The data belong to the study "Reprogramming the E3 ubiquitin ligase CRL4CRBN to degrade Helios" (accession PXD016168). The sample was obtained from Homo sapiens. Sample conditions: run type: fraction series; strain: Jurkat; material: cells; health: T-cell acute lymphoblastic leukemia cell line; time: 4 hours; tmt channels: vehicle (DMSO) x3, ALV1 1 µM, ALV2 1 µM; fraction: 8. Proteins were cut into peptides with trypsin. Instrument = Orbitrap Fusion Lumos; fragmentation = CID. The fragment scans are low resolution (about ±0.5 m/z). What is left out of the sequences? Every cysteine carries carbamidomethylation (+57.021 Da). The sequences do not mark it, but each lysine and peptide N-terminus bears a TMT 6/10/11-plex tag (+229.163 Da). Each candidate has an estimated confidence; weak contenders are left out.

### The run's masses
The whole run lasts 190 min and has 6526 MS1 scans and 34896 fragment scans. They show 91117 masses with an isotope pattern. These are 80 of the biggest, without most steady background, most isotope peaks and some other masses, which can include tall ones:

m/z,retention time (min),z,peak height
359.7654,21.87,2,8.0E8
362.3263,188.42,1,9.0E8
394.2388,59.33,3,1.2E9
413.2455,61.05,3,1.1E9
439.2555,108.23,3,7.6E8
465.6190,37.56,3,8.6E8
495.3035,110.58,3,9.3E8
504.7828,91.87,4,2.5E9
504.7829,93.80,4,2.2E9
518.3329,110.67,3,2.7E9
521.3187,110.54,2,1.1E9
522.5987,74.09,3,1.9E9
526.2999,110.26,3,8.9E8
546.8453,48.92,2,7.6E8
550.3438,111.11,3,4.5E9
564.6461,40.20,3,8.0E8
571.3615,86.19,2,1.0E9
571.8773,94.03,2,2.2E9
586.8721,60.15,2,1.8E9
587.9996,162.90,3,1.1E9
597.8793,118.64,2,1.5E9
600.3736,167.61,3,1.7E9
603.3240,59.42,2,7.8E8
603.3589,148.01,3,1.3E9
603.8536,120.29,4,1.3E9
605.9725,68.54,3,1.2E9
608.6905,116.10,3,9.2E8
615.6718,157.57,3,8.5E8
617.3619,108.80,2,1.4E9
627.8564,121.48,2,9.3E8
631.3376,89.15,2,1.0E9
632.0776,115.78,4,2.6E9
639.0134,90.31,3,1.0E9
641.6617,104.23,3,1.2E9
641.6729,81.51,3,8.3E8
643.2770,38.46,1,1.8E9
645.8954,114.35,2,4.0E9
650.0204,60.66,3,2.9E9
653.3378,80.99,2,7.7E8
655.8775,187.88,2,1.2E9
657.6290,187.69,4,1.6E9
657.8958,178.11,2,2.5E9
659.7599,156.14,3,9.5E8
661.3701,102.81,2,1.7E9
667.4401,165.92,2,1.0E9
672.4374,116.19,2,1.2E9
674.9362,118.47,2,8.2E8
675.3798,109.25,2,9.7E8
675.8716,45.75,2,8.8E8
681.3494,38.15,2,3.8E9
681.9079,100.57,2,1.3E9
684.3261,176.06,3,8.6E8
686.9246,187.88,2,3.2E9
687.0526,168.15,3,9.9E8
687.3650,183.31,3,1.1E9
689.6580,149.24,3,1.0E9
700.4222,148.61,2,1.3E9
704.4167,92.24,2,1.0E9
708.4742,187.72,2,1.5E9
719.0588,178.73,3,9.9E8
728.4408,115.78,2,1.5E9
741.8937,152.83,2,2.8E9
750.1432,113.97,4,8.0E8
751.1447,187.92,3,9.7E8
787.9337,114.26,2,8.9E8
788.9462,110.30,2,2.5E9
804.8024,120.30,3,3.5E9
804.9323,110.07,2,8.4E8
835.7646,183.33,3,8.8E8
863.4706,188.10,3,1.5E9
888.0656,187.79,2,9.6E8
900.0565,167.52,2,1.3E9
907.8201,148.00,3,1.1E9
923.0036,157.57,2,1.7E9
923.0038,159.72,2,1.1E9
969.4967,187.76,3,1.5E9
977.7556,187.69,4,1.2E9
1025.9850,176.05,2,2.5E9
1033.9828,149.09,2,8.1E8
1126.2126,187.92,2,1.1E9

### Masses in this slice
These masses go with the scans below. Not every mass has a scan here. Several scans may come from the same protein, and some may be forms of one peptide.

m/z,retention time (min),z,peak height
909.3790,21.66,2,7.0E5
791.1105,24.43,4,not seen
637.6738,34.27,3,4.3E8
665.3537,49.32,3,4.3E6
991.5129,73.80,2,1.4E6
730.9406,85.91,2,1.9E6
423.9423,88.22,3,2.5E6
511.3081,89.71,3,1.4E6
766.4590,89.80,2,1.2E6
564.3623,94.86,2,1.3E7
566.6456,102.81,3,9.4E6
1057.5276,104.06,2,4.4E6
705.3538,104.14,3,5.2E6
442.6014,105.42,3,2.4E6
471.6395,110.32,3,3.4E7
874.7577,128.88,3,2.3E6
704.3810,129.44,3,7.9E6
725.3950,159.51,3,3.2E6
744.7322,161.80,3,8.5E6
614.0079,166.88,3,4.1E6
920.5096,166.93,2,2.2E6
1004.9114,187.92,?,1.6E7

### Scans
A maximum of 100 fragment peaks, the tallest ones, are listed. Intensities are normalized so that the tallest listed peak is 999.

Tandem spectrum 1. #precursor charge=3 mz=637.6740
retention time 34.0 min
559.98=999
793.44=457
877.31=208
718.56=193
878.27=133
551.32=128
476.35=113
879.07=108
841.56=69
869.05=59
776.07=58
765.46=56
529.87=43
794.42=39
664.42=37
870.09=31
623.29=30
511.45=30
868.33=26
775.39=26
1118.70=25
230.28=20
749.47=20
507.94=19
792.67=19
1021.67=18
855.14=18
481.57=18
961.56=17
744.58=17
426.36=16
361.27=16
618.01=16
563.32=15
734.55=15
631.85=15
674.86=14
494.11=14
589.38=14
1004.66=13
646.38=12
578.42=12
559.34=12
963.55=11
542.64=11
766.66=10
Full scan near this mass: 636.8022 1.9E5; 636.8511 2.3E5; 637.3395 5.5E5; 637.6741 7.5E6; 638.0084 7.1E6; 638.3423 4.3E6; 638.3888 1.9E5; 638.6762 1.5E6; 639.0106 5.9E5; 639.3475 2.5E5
Marked peaks:
718.56	y11(2+)
Peptide: SASPHAAYYGVSDK - about even

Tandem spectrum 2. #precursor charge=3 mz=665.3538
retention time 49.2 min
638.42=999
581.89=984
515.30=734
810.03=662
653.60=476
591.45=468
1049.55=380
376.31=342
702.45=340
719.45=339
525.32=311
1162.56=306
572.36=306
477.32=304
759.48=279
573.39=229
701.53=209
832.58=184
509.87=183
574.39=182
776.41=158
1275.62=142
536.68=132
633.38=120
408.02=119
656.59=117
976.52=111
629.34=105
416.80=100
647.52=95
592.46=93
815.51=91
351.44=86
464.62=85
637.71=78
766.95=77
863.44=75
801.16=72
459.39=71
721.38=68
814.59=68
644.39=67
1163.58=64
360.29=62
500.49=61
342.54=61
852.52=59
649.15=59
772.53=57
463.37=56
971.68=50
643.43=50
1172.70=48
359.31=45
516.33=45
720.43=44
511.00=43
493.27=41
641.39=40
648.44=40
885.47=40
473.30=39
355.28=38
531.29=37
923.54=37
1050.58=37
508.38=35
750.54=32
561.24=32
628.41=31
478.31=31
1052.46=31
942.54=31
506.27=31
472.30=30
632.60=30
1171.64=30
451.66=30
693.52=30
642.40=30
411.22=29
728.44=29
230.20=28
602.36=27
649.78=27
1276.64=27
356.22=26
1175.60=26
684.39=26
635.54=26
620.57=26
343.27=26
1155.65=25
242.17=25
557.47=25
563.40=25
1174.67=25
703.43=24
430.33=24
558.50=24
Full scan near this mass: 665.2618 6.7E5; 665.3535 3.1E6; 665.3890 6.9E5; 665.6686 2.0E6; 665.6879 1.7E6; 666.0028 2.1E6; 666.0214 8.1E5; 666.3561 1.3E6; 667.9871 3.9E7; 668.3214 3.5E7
Marked peaks:
376.31	y1 +K
477.32	y2 +T
591.45	y3 +N
719.45	y4 +Q
832.58	y5 +L
416.80	y5(2+)
561.24	b3 +EDS
776.41	b6 +SGA
863.44	b7 +S
1049.55	b9 +GE
525.32	b9(2+)
1162.56	b10 +I
581.89	b10(2+)
1275.62	b11 +L
638.42	b11(2+)
702.45	b12(2+) +Q
759.48	b13(2+) +N
810.03	b14(2+) +T
459.39	y2-18
701.53	y4-18
815.51	y5-17
629.34	b11-18(2+)
478.31	y2 M+1
592.46	y3 M+1
720.43	y4 M+1
1050.58	b9 M+1
1163.58	b10 M+1
1276.64	b11 M+1
Peptide: EDSSGASGEILQNTK - almost certain

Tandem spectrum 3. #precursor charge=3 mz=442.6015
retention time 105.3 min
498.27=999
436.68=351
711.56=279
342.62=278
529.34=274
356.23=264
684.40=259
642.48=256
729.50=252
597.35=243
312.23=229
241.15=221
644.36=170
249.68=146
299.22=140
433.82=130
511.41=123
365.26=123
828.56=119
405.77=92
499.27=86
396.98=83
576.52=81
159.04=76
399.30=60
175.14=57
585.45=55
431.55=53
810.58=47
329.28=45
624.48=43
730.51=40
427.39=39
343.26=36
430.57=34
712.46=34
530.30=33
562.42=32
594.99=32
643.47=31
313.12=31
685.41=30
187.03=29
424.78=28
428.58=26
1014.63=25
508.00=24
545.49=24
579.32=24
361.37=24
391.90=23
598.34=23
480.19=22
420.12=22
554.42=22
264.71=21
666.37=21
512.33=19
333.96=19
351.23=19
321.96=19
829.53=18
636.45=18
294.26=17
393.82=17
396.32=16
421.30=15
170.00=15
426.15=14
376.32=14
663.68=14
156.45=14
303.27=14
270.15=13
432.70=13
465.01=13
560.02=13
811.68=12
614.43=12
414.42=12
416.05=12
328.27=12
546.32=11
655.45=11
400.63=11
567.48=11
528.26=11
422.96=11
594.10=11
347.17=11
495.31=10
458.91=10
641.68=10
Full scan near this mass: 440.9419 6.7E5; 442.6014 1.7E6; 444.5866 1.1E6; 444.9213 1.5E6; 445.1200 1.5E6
Marked peaks:
175.14	y1 +R
312.23	y2 +H
498.27	y3 +W
249.68	y3(2+)
597.35	y4 +V
299.22	y4(2+)
684.40	y5 +S
342.62	y5(2+)
399.30	y6(2+) +L
329.28	b1 +V
529.34	b3 +LS
642.48	b4 +L
729.50	b5 +S
365.26	b5(2+)
828.56	b6 +V
1014.63	b7 +W
508.00	b7(2+)
576.52	b8(2+) +H
666.37	y5-18
433.82	y7-18(2+)
511.41	b3-18
624.48	b4-18
711.56	b5-18
356.23	b5-18(2+)
810.58	b6-18
405.77	b6-18(2+)
436.68	prec-18(3+)
159.04	imm(W)
512.33	b3-18 M+1
530.30	b3 M+1
598.34	y4 M+1
643.47	b4 M+1
685.41	y5 M+1
712.46	b5-18 M+1
730.51	b5 M+1
811.68	b6-18 M+1
829.53	b6 M+1
Peptide: VLSLSVWHR - almost certain

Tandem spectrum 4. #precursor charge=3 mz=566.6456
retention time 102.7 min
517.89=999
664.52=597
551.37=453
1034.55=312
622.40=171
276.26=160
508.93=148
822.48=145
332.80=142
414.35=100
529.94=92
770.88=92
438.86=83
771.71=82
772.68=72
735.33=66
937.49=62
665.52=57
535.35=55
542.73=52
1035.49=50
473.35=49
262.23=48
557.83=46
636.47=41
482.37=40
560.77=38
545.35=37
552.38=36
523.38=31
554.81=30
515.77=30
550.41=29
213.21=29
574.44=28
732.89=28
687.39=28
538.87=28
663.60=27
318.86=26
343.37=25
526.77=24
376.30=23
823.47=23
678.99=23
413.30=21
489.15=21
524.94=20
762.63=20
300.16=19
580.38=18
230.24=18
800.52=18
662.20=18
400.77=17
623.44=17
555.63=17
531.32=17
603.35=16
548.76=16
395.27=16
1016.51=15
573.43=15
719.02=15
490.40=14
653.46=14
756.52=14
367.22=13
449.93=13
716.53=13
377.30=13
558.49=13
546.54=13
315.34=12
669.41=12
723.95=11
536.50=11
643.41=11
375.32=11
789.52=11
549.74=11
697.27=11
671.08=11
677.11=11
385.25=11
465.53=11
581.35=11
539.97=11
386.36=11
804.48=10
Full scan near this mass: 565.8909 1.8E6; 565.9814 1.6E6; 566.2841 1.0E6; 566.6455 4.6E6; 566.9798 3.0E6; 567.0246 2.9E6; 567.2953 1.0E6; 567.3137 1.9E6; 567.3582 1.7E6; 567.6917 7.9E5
Marked peaks:
262.23	y2 +SR
535.35	y4 +CL
622.40	y5 +S
822.48	y7 +SL
937.49	y8 +D
1034.55	y9 +P
517.89	y9(2+)
574.44	y10(2+) +L
343.37	b1 +L
414.35	b2 +A
551.37	b3 +H
276.26	b3(2+)
664.52	b4 +L
332.80	b4(2+)
438.86	b6(2+) +PD
482.37	b7(2+) +S
538.87	b8(2+) +L
762.63	b12(2+)
508.93	y9-18(2+)
473.35	b7-18(2+)
529.94	b8-18(2+)
523.38	a3
636.47	a4
536.50	y4 M+1
552.38	b3 M+1
623.44	y5 M+1
665.52	b4 M+1
823.47	y7 M+1
1035.49	y9 M+1
Peptide: LAHLPDSLSCLSR - almost certain

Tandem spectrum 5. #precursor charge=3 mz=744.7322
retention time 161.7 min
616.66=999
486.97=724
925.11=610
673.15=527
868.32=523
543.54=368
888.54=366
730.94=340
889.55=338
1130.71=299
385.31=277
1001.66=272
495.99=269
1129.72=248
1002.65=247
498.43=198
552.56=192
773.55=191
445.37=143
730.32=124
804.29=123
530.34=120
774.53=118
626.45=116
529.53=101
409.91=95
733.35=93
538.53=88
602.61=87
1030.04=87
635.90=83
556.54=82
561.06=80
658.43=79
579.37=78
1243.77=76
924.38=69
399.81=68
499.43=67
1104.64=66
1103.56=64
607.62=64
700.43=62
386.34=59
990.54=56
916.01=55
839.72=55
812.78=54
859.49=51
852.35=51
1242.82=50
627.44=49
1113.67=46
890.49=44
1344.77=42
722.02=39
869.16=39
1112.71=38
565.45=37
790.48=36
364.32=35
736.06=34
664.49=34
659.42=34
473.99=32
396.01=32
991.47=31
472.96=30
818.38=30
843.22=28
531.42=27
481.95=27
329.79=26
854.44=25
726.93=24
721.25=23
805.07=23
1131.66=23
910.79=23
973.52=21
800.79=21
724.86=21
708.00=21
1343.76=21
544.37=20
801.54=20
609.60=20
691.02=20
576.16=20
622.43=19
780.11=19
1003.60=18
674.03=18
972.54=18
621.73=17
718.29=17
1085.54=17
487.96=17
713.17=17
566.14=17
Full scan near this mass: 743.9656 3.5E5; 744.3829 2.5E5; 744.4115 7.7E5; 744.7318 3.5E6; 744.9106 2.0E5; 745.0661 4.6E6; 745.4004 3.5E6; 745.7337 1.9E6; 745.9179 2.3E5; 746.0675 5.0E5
Marked peaks:
385.31	y3 +PIR
498.43	y4 +L
626.45	y5 +Q
773.55	y6 +F
888.54	y7 +D
1001.66	y8 +L
1129.72	y9 +Q
565.45	y9(2+)
1242.82	y10 +I
1343.76	y11 +T
708.00	y12(2+) +A
530.34	b2 +YH
658.43	b3 +Q
329.79	b3(2+)
818.38	b4 +C
409.91	b4(2+)
990.54	b6 +AT
495.99	b6(2+)
1103.56	b7 +I
552.56	b7(2+)
616.66	b8(2+) +Q
1344.77	b9 +L
673.15	b9(2+)
730.32	b10(2+) +D
804.29	b11(2+) +F
868.32	b12(2+) +Q
1112.71	y9-17
556.54	y9-18(2+)
790.48	a4
386.34	y3 M+1
499.43	y4 M+1
531.42	b2 M+1
627.44	y5 M+1
659.42	b3 M+1
774.53	y6 M+1
991.47	b6 M+1
Peptide: YHQCATIQLDFQLPIR - almost certain

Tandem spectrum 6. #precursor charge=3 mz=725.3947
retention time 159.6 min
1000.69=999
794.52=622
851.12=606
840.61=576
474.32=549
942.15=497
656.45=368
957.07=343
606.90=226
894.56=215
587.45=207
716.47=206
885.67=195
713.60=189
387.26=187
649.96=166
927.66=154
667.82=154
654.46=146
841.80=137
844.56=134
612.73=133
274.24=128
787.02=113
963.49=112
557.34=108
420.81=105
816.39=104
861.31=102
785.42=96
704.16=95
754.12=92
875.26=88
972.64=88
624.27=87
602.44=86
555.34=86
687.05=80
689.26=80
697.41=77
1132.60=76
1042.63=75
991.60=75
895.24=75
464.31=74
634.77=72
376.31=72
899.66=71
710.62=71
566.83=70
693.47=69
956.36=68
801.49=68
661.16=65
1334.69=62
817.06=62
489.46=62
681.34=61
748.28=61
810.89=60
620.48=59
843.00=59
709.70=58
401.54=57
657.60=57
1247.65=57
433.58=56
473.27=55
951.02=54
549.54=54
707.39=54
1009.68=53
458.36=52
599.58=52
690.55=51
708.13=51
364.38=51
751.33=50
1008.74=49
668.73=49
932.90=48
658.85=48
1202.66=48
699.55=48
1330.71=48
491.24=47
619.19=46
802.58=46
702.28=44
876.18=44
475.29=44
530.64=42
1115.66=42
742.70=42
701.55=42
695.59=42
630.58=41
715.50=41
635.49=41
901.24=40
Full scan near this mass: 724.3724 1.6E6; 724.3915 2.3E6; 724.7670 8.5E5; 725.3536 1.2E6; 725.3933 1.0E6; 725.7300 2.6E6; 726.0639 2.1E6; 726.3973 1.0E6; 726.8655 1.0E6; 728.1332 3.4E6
Marked peaks:
274.24	y2 +VR
387.26	y3 +L
474.32	y4 +S
587.45	y5 +L
716.47	y6 +E
844.56	y7 +Q
972.64	y8 +Q
1132.60	y9 +C
566.83	y9(2+)
1247.65	y10 +D
624.27	y10(2+)
1334.69	y11 +S
667.82	y11(2+)
458.36	b2 +VE
557.34	b3 +V
656.45	b4 +V
840.61	b6 +AL
420.81	b6(2+)
927.66	b7 +S
1042.63	b8 +D
1202.66	b9 +C
1330.71	b10 +Q
794.52	b12(2+) +QE
851.12	b13(2+) +L
894.56	b14(2+) +S
951.02	b15(2+) +L
1000.69	b16(2+) +V
785.42	b12-18(2+)
885.67	b14-18(2+)
942.15	b15-18(2+)
475.29	y4 M+1
657.60	b4 M+1
841.80	b6 M+1
Peptide: VEVVALSDCQQELSLVR - almost certain

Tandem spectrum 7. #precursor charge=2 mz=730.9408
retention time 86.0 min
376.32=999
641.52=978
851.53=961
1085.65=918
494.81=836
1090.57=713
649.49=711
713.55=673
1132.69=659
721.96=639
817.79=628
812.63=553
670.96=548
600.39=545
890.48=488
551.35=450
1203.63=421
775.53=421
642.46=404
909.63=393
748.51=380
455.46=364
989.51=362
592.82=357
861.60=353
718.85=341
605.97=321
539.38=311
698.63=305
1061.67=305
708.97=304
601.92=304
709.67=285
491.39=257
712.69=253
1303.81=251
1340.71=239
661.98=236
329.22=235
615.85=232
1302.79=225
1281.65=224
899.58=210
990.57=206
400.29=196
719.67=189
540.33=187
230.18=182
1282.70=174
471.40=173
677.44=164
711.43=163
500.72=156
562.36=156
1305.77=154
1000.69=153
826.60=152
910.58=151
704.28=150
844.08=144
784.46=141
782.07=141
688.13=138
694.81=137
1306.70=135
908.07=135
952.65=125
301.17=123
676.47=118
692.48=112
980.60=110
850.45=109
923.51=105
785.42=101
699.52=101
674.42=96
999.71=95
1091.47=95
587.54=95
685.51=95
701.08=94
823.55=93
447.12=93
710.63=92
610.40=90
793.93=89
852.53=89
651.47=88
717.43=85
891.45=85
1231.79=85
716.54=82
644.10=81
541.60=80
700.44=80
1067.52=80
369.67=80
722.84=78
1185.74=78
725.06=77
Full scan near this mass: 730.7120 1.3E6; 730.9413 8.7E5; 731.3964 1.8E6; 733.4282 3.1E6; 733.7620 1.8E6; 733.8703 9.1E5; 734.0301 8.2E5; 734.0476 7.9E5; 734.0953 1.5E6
Marked peaks:
376.32	y1 +K
491.39	y2 +D
562.36	y3 +A
649.49	y4 +S
748.51	y5 +V
861.60	y6 +L
1061.67	y8 +AE
1132.69	y9 +A
329.22	b1 +V
400.29	b2 +A
471.40	b3 +A
600.39	b4 +E
713.55	b5 +L
812.63	b6 +V
899.58	b7 +S
1085.65	b9 +AD
952.65	b8-18
1067.52	b9-18
685.51	a5
721.96	prec-18(2+)
Peptide: VAAELVSADK - almost certain

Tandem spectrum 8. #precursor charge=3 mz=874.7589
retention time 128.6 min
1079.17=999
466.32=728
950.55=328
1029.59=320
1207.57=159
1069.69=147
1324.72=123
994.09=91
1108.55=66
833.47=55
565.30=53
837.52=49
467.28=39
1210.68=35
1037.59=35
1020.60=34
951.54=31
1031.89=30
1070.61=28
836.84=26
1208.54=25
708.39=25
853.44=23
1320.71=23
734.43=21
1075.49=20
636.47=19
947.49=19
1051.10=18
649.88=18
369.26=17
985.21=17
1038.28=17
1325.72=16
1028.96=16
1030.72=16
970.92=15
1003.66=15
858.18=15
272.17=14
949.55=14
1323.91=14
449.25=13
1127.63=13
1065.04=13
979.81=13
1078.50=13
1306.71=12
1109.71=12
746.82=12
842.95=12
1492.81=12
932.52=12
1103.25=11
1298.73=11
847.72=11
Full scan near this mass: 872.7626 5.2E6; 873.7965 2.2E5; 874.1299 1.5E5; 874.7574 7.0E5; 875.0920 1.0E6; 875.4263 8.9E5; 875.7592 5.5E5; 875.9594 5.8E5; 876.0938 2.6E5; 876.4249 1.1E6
Marked peaks:
466.32	y4
565.30	y5 +V
1029.59	y9
1298.73	y12 +PAT
836.84	y15(2+) +PYN
708.39	b4
837.52	b5 +E
950.55	b6 +L
1210.68	b8 +PY
1324.72	b9 +N
1492.81	b11 +PA
994.09	b15(2+)
1079.17	b17(2+) +AV
1020.60	b16-18(2+)
467.28	y4 M+1
951.54	b6 M+1
1030.72	y9 M+1
1325.72	b9 M+1
Peptide: EEGYELPYNPATDDYAVPPPR - almost certain

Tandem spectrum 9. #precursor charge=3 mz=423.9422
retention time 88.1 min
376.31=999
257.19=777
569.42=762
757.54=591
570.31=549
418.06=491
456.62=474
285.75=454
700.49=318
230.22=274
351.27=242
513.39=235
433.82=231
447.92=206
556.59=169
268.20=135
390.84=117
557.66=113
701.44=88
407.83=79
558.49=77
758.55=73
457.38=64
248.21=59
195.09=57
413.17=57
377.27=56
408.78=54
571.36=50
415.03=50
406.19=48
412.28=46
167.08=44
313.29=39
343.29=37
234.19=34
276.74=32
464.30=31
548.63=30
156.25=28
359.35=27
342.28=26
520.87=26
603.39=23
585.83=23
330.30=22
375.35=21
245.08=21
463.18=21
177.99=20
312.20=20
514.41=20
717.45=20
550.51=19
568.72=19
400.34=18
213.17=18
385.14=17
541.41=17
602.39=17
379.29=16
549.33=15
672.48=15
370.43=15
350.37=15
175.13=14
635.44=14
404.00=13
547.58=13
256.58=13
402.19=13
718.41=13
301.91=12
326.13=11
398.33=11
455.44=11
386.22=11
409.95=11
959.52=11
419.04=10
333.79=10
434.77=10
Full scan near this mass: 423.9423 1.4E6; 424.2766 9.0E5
Marked peaks:
376.31	y1 +K
513.39	y2 +H
257.19	y2(2+)
285.75	y3(2+) +G
407.83	y5(2+) +LM
464.30	y6(2+) +L
343.29	b1 +L
569.42	b3 +LL
700.49	b4 +M
757.54	b5 +G
447.92	b6(2+) +H
359.35	y1-17
418.06	prec-18(3+)
377.27	y1 M+1
514.41	y2 M+1
758.55	b5 M+1
Peptide: LLLMGHK - almost certain

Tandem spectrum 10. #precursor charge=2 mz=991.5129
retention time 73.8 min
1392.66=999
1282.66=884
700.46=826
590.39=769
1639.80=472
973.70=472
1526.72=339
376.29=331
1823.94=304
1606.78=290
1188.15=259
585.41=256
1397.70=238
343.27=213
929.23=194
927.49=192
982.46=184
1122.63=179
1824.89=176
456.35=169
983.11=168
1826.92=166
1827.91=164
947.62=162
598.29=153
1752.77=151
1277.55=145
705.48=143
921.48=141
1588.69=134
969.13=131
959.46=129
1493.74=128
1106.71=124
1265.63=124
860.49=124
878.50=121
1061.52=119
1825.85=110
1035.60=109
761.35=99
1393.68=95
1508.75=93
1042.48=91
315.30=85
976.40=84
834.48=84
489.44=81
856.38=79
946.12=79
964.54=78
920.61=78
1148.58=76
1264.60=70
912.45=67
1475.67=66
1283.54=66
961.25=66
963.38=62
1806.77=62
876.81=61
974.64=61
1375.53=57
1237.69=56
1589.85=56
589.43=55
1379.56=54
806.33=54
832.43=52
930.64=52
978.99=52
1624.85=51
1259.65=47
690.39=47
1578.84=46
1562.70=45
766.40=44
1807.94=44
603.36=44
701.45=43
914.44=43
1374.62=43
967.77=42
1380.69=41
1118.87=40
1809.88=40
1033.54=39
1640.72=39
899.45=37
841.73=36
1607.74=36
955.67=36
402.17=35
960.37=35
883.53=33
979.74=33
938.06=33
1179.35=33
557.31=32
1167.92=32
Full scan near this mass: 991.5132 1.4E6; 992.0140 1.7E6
Marked peaks:
376.29	y1 +K
489.44	y2 +I
590.39	y3 +T
705.48	y4 +D
834.48	y5 +E
921.48	y6 +S
1035.60	y7 +N
1122.63	y8 +S
1282.66	y9 +C
1397.70	y10 +D
1526.72	y11 +E
1639.80	y12 +I
343.27	b1 +I
456.35	b2 +I
585.41	b3 +E
700.46	b4 +D
860.49	b5 +C
947.62	b6 +S
1061.52	b7 +N
1148.58	b8 +S
1277.55	b9 +E
1392.66	b10 +D
1493.74	b11 +T
1606.78	b12 +I
1264.60	y9-18
1265.63	y9-17
1508.75	y11-18
1259.65	b9-18
1374.62	b10-18
1375.53	b10-17
1475.67	b11-18
1588.69	b12-18
315.30	a1
832.43	a5
1033.54	a7
1578.84	a12
982.46	prec-18(2+)
701.45	b4 M+1
1283.54	y9 M+1
1393.68	b10 M+1
1607.74	b12 M+1
1640.72	y12 M+1
Peptide: IIEDCSNSEDTIK - almost certain

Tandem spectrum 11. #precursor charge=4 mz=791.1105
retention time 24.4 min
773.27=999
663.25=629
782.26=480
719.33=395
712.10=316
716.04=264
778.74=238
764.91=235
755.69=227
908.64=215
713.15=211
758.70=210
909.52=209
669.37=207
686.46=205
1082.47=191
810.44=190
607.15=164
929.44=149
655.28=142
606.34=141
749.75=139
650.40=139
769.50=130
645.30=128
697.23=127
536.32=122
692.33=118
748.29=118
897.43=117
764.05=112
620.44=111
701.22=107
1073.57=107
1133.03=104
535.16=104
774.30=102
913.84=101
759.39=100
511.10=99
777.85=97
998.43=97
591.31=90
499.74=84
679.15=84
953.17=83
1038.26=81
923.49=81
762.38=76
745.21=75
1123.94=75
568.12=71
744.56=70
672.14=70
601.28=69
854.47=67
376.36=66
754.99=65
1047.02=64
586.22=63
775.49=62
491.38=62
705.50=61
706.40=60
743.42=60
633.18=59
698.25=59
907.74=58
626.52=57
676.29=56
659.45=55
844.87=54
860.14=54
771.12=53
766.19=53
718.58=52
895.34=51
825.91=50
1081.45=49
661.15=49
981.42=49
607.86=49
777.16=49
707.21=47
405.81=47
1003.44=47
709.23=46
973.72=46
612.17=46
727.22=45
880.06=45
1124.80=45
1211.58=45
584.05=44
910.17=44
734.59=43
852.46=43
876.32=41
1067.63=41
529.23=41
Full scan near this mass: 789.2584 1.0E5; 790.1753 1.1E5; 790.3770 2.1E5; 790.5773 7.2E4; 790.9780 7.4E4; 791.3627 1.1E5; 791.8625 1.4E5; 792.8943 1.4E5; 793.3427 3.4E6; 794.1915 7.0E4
Marked peaks:
376.36	y1 +K
536.32	y2 +C
650.40	y3 +N
810.44	y4 +C
897.43	y5 +S
998.43	y6 +T
499.74	y6(2+)
764.91	b12(2+)
953.17	b15(2+) +CTD
1047.02	b17(2+) +TS
1082.47	b18(2+) +A
1133.03	b19(2+) +T
655.28	b4-18
1073.57	b18-18(2+)
Peptide: SNLETESSHQSVCTDTSATSCNCK - almost certain

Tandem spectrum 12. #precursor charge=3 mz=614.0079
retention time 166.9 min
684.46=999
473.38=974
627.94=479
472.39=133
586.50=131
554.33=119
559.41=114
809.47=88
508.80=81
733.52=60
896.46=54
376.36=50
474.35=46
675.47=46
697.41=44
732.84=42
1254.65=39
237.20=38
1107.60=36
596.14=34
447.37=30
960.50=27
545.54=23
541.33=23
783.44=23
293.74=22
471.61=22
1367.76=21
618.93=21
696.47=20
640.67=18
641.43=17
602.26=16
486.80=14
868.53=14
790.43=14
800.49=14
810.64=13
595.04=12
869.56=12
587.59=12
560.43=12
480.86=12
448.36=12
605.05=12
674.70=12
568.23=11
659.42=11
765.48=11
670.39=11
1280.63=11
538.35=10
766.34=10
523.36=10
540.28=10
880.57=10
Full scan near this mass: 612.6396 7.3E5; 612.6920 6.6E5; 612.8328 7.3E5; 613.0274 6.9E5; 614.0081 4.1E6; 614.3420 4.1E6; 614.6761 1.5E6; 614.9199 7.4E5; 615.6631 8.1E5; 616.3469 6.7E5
Marked peaks:
376.36	y1 +K
473.38	y2 +P
237.20	y2(2+)
586.50	y3 +L
293.74	y3(2+)
733.52	y4 +F
472.39	b2 +EL
559.41	b3 +S
800.49	b6 +PGS
960.50	b7 +C
1107.60	b8 +F
554.33	b8(2+)
1254.65	b9 +F
627.94	b9(2+)
1367.76	b10 +L
684.46	b10(2+)
541.33	b3-18
545.54	b8-18(2+)
618.93	b9-18(2+)
675.47	b10-18(2+)
474.35	y2 M+1
560.43	b3 M+1
587.59	y3 M+1
Peptide: ELSPGSCFFLPK - almost certain

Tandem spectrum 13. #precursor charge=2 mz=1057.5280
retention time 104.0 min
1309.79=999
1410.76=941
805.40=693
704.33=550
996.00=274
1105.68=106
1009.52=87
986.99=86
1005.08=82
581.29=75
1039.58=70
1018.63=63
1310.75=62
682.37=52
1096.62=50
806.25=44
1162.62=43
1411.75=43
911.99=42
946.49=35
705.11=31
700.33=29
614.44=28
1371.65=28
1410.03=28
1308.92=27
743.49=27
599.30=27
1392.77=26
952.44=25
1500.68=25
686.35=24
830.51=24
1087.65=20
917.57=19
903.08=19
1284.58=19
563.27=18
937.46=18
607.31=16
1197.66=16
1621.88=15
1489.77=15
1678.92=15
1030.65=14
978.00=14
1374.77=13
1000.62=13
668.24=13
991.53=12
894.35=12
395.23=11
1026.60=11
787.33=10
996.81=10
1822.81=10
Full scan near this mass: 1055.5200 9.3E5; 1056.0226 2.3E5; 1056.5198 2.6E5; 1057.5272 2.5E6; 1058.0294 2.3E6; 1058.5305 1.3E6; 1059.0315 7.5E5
Marked peaks:
607.31	y8
704.33	y9 +P
805.40	y10 +T
952.44	y11 +F
1009.52	y12 +G
1096.62	y13 +S
1371.65	y16 +SST
1500.68	y17 +E
614.44	b4
743.49	b5 +E
830.51	b6 +S
917.57	b7 +S
1018.63	b8 +T
1105.68	b9 +S
1162.62	b10 +G
1309.79	b11 +F
1410.76	b12 +T
1621.88	b15 +PGG
1678.92	b16 +G
686.35	y9-18
991.53	y12-18
1000.62	b8-18
1087.65	b9-18
1392.77	b12-18
1489.77	b13-18
806.25	y10 M+1
1310.75	b11 M+1
1411.75	b12 M+1
Peptide: ATLVESSTSGFTPGGGGSSVS - almost certain

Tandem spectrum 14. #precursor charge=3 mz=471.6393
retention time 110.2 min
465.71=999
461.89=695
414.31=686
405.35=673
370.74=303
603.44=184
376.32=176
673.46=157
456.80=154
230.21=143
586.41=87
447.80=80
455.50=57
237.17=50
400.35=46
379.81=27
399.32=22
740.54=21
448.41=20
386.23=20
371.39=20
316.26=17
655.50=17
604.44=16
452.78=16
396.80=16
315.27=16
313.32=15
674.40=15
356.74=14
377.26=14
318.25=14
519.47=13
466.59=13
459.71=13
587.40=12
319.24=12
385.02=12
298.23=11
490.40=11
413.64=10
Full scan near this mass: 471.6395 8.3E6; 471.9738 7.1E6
Marked peaks:
376.32	y1 +K
237.17	y2(2+) +P
586.41	y3 +L
673.46	y4 +S
603.44	b3 +FLL
740.54	b4 +H
370.74	b4(2+)
414.31	b5(2+) +S
405.35	b5-18(2+) or y5(2+)
461.89	b6-18(2+) or y6(2+)
465.71	prec-18(3+)
587.40	y3 M+1
604.44	b3 M+1
674.40	y4 M+1
Peptide: FLLHSLPK - almost certain

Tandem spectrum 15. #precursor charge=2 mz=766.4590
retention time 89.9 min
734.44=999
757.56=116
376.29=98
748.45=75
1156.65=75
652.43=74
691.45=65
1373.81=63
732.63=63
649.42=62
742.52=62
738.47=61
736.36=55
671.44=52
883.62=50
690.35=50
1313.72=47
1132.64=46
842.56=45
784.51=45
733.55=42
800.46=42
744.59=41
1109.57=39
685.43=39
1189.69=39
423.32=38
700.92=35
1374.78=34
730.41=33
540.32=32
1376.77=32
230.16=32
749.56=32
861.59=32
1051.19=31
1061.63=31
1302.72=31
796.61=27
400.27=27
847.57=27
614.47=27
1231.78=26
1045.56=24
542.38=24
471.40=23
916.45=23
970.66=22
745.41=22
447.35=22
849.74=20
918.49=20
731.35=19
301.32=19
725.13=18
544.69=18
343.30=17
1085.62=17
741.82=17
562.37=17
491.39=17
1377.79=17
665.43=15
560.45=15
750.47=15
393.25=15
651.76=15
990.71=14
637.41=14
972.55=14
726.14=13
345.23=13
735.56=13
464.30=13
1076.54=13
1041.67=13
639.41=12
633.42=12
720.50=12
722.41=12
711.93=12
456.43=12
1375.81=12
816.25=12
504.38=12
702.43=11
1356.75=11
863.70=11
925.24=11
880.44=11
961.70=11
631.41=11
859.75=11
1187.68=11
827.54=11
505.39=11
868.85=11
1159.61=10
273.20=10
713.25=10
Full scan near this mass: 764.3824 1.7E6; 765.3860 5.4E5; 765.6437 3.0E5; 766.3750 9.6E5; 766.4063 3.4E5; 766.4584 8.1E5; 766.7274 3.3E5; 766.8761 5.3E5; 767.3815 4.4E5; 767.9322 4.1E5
Relative to scan 7, this peptide measures about 71.04 Da heavier. Shared peaks include that scan's y1, y4, y5, y6, y8 and y9. Moved by the same mass: that scan's b1 to 400.27 (b2 here), b2 to 471.40 (b3 here), b3 to 542.38 (b4 here), b4 to 671.44 (b5 here), b5 to 784.51 (b6 here).
Marked peaks:
376.29	y1 +K
649.42	y4 +SAD
748.45	y5 +V
861.59	y6 +L
1061.63	y8 +AE
1132.64	y9 +A
1231.78	y10 +V
400.27	b2 +AV
471.40	b3 +A
542.38	b4 +A
671.44	b5 +E
784.51	b6 +L
883.62	b7 +V
970.66	b8 +S
1156.65	b10 +AD
730.41	y5-18
757.56	prec-18(2+)
731.35	y5-18 M+1
749.56	y5 M+1
Peptide: AVAAELVSADK - almost certain

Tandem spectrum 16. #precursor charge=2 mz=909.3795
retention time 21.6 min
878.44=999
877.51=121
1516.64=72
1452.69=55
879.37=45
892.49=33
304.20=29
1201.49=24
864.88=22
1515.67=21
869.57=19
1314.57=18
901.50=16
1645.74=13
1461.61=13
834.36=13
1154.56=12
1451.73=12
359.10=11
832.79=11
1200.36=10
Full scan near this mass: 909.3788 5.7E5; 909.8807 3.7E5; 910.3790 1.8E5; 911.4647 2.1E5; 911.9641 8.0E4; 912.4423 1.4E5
Marked peaks:
304.20	y2 +ER
Peptide: EM[Oxidation]IGGCCVCSDER - about even

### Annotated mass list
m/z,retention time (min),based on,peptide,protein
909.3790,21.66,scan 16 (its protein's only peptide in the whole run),EM[Oxidation]IGGCCVCSDER (uncertain),"MLLT10, if the peptide is right (rests on one peptide)"
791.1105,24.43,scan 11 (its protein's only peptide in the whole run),SNLETESSHQSVCTDTSATSCNCK,TUT4 (rests on one peptide)
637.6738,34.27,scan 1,SASPHAAYYGVSDK (only a guess),"MFHAS1, if the peptide is right"
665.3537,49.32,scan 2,EDSSGASGEILQNTK,DDX60L
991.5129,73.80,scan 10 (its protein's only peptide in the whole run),IIEDCSNSEDTIK,USP9Y (rests on one peptide)
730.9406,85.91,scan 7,VAAELVSADK,NASP
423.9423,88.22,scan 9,LLLMGHK,MFHAS1
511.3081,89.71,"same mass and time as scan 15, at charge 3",AVAAELVSADK,NASP
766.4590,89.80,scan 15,AVAAELVSADK,NASP
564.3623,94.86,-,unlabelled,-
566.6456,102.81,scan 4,LAHLPDSLSCLSR,MFHAS1
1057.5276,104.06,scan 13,ATLVESSTSGFTPGGGGSSVS,NASP
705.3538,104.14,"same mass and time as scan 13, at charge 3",ATLVESSTSGFTPGGGGSSVS,NASP
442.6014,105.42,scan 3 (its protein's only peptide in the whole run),VLSLSVWHR,SYTL1 (rests on one peptide)
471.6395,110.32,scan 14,FLLHSLPK,IFT122
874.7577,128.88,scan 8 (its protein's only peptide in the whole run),EEGYELPYNPATDDYAVPPPR,DOK1 (rests on one peptide)
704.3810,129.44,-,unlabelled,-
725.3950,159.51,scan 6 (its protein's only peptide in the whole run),VEVVALSDCQQELSLVR,TEPSIN (rests on one peptide)
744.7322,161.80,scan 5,YHQCATIQLDFQLPIR,TARS1 (or a close relative)
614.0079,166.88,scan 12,ELSPGSCFFLPK,TARS1
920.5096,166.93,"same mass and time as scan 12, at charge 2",ELSPGSCFFLPK,TARS1
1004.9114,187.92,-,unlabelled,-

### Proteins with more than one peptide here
- Scans 4 and 9: 2 peptides of Malignant fibrous histiocytoma-amplified sequence 1 (MFHAS1, Q9Y4C4). These scans cover residues 170-182 and 412-418 of its 1052 residues. Scan 1 may belong here too.
- Scans 5 and 12: 2 peptides of Threonine--tRNA ligase 1, cytoplasmic (TARS1, P26639). These scans cover residues 337-348 and 555-570 of its 723 residues. 1 of the peptides could also come from a close relative.
- Scans 7, 13 and 15: 3 peptides of Nuclear autoantigenic sperm protein (NASP, P49321). These scans cover residues 10-20 and 672-692 of its 788 residues.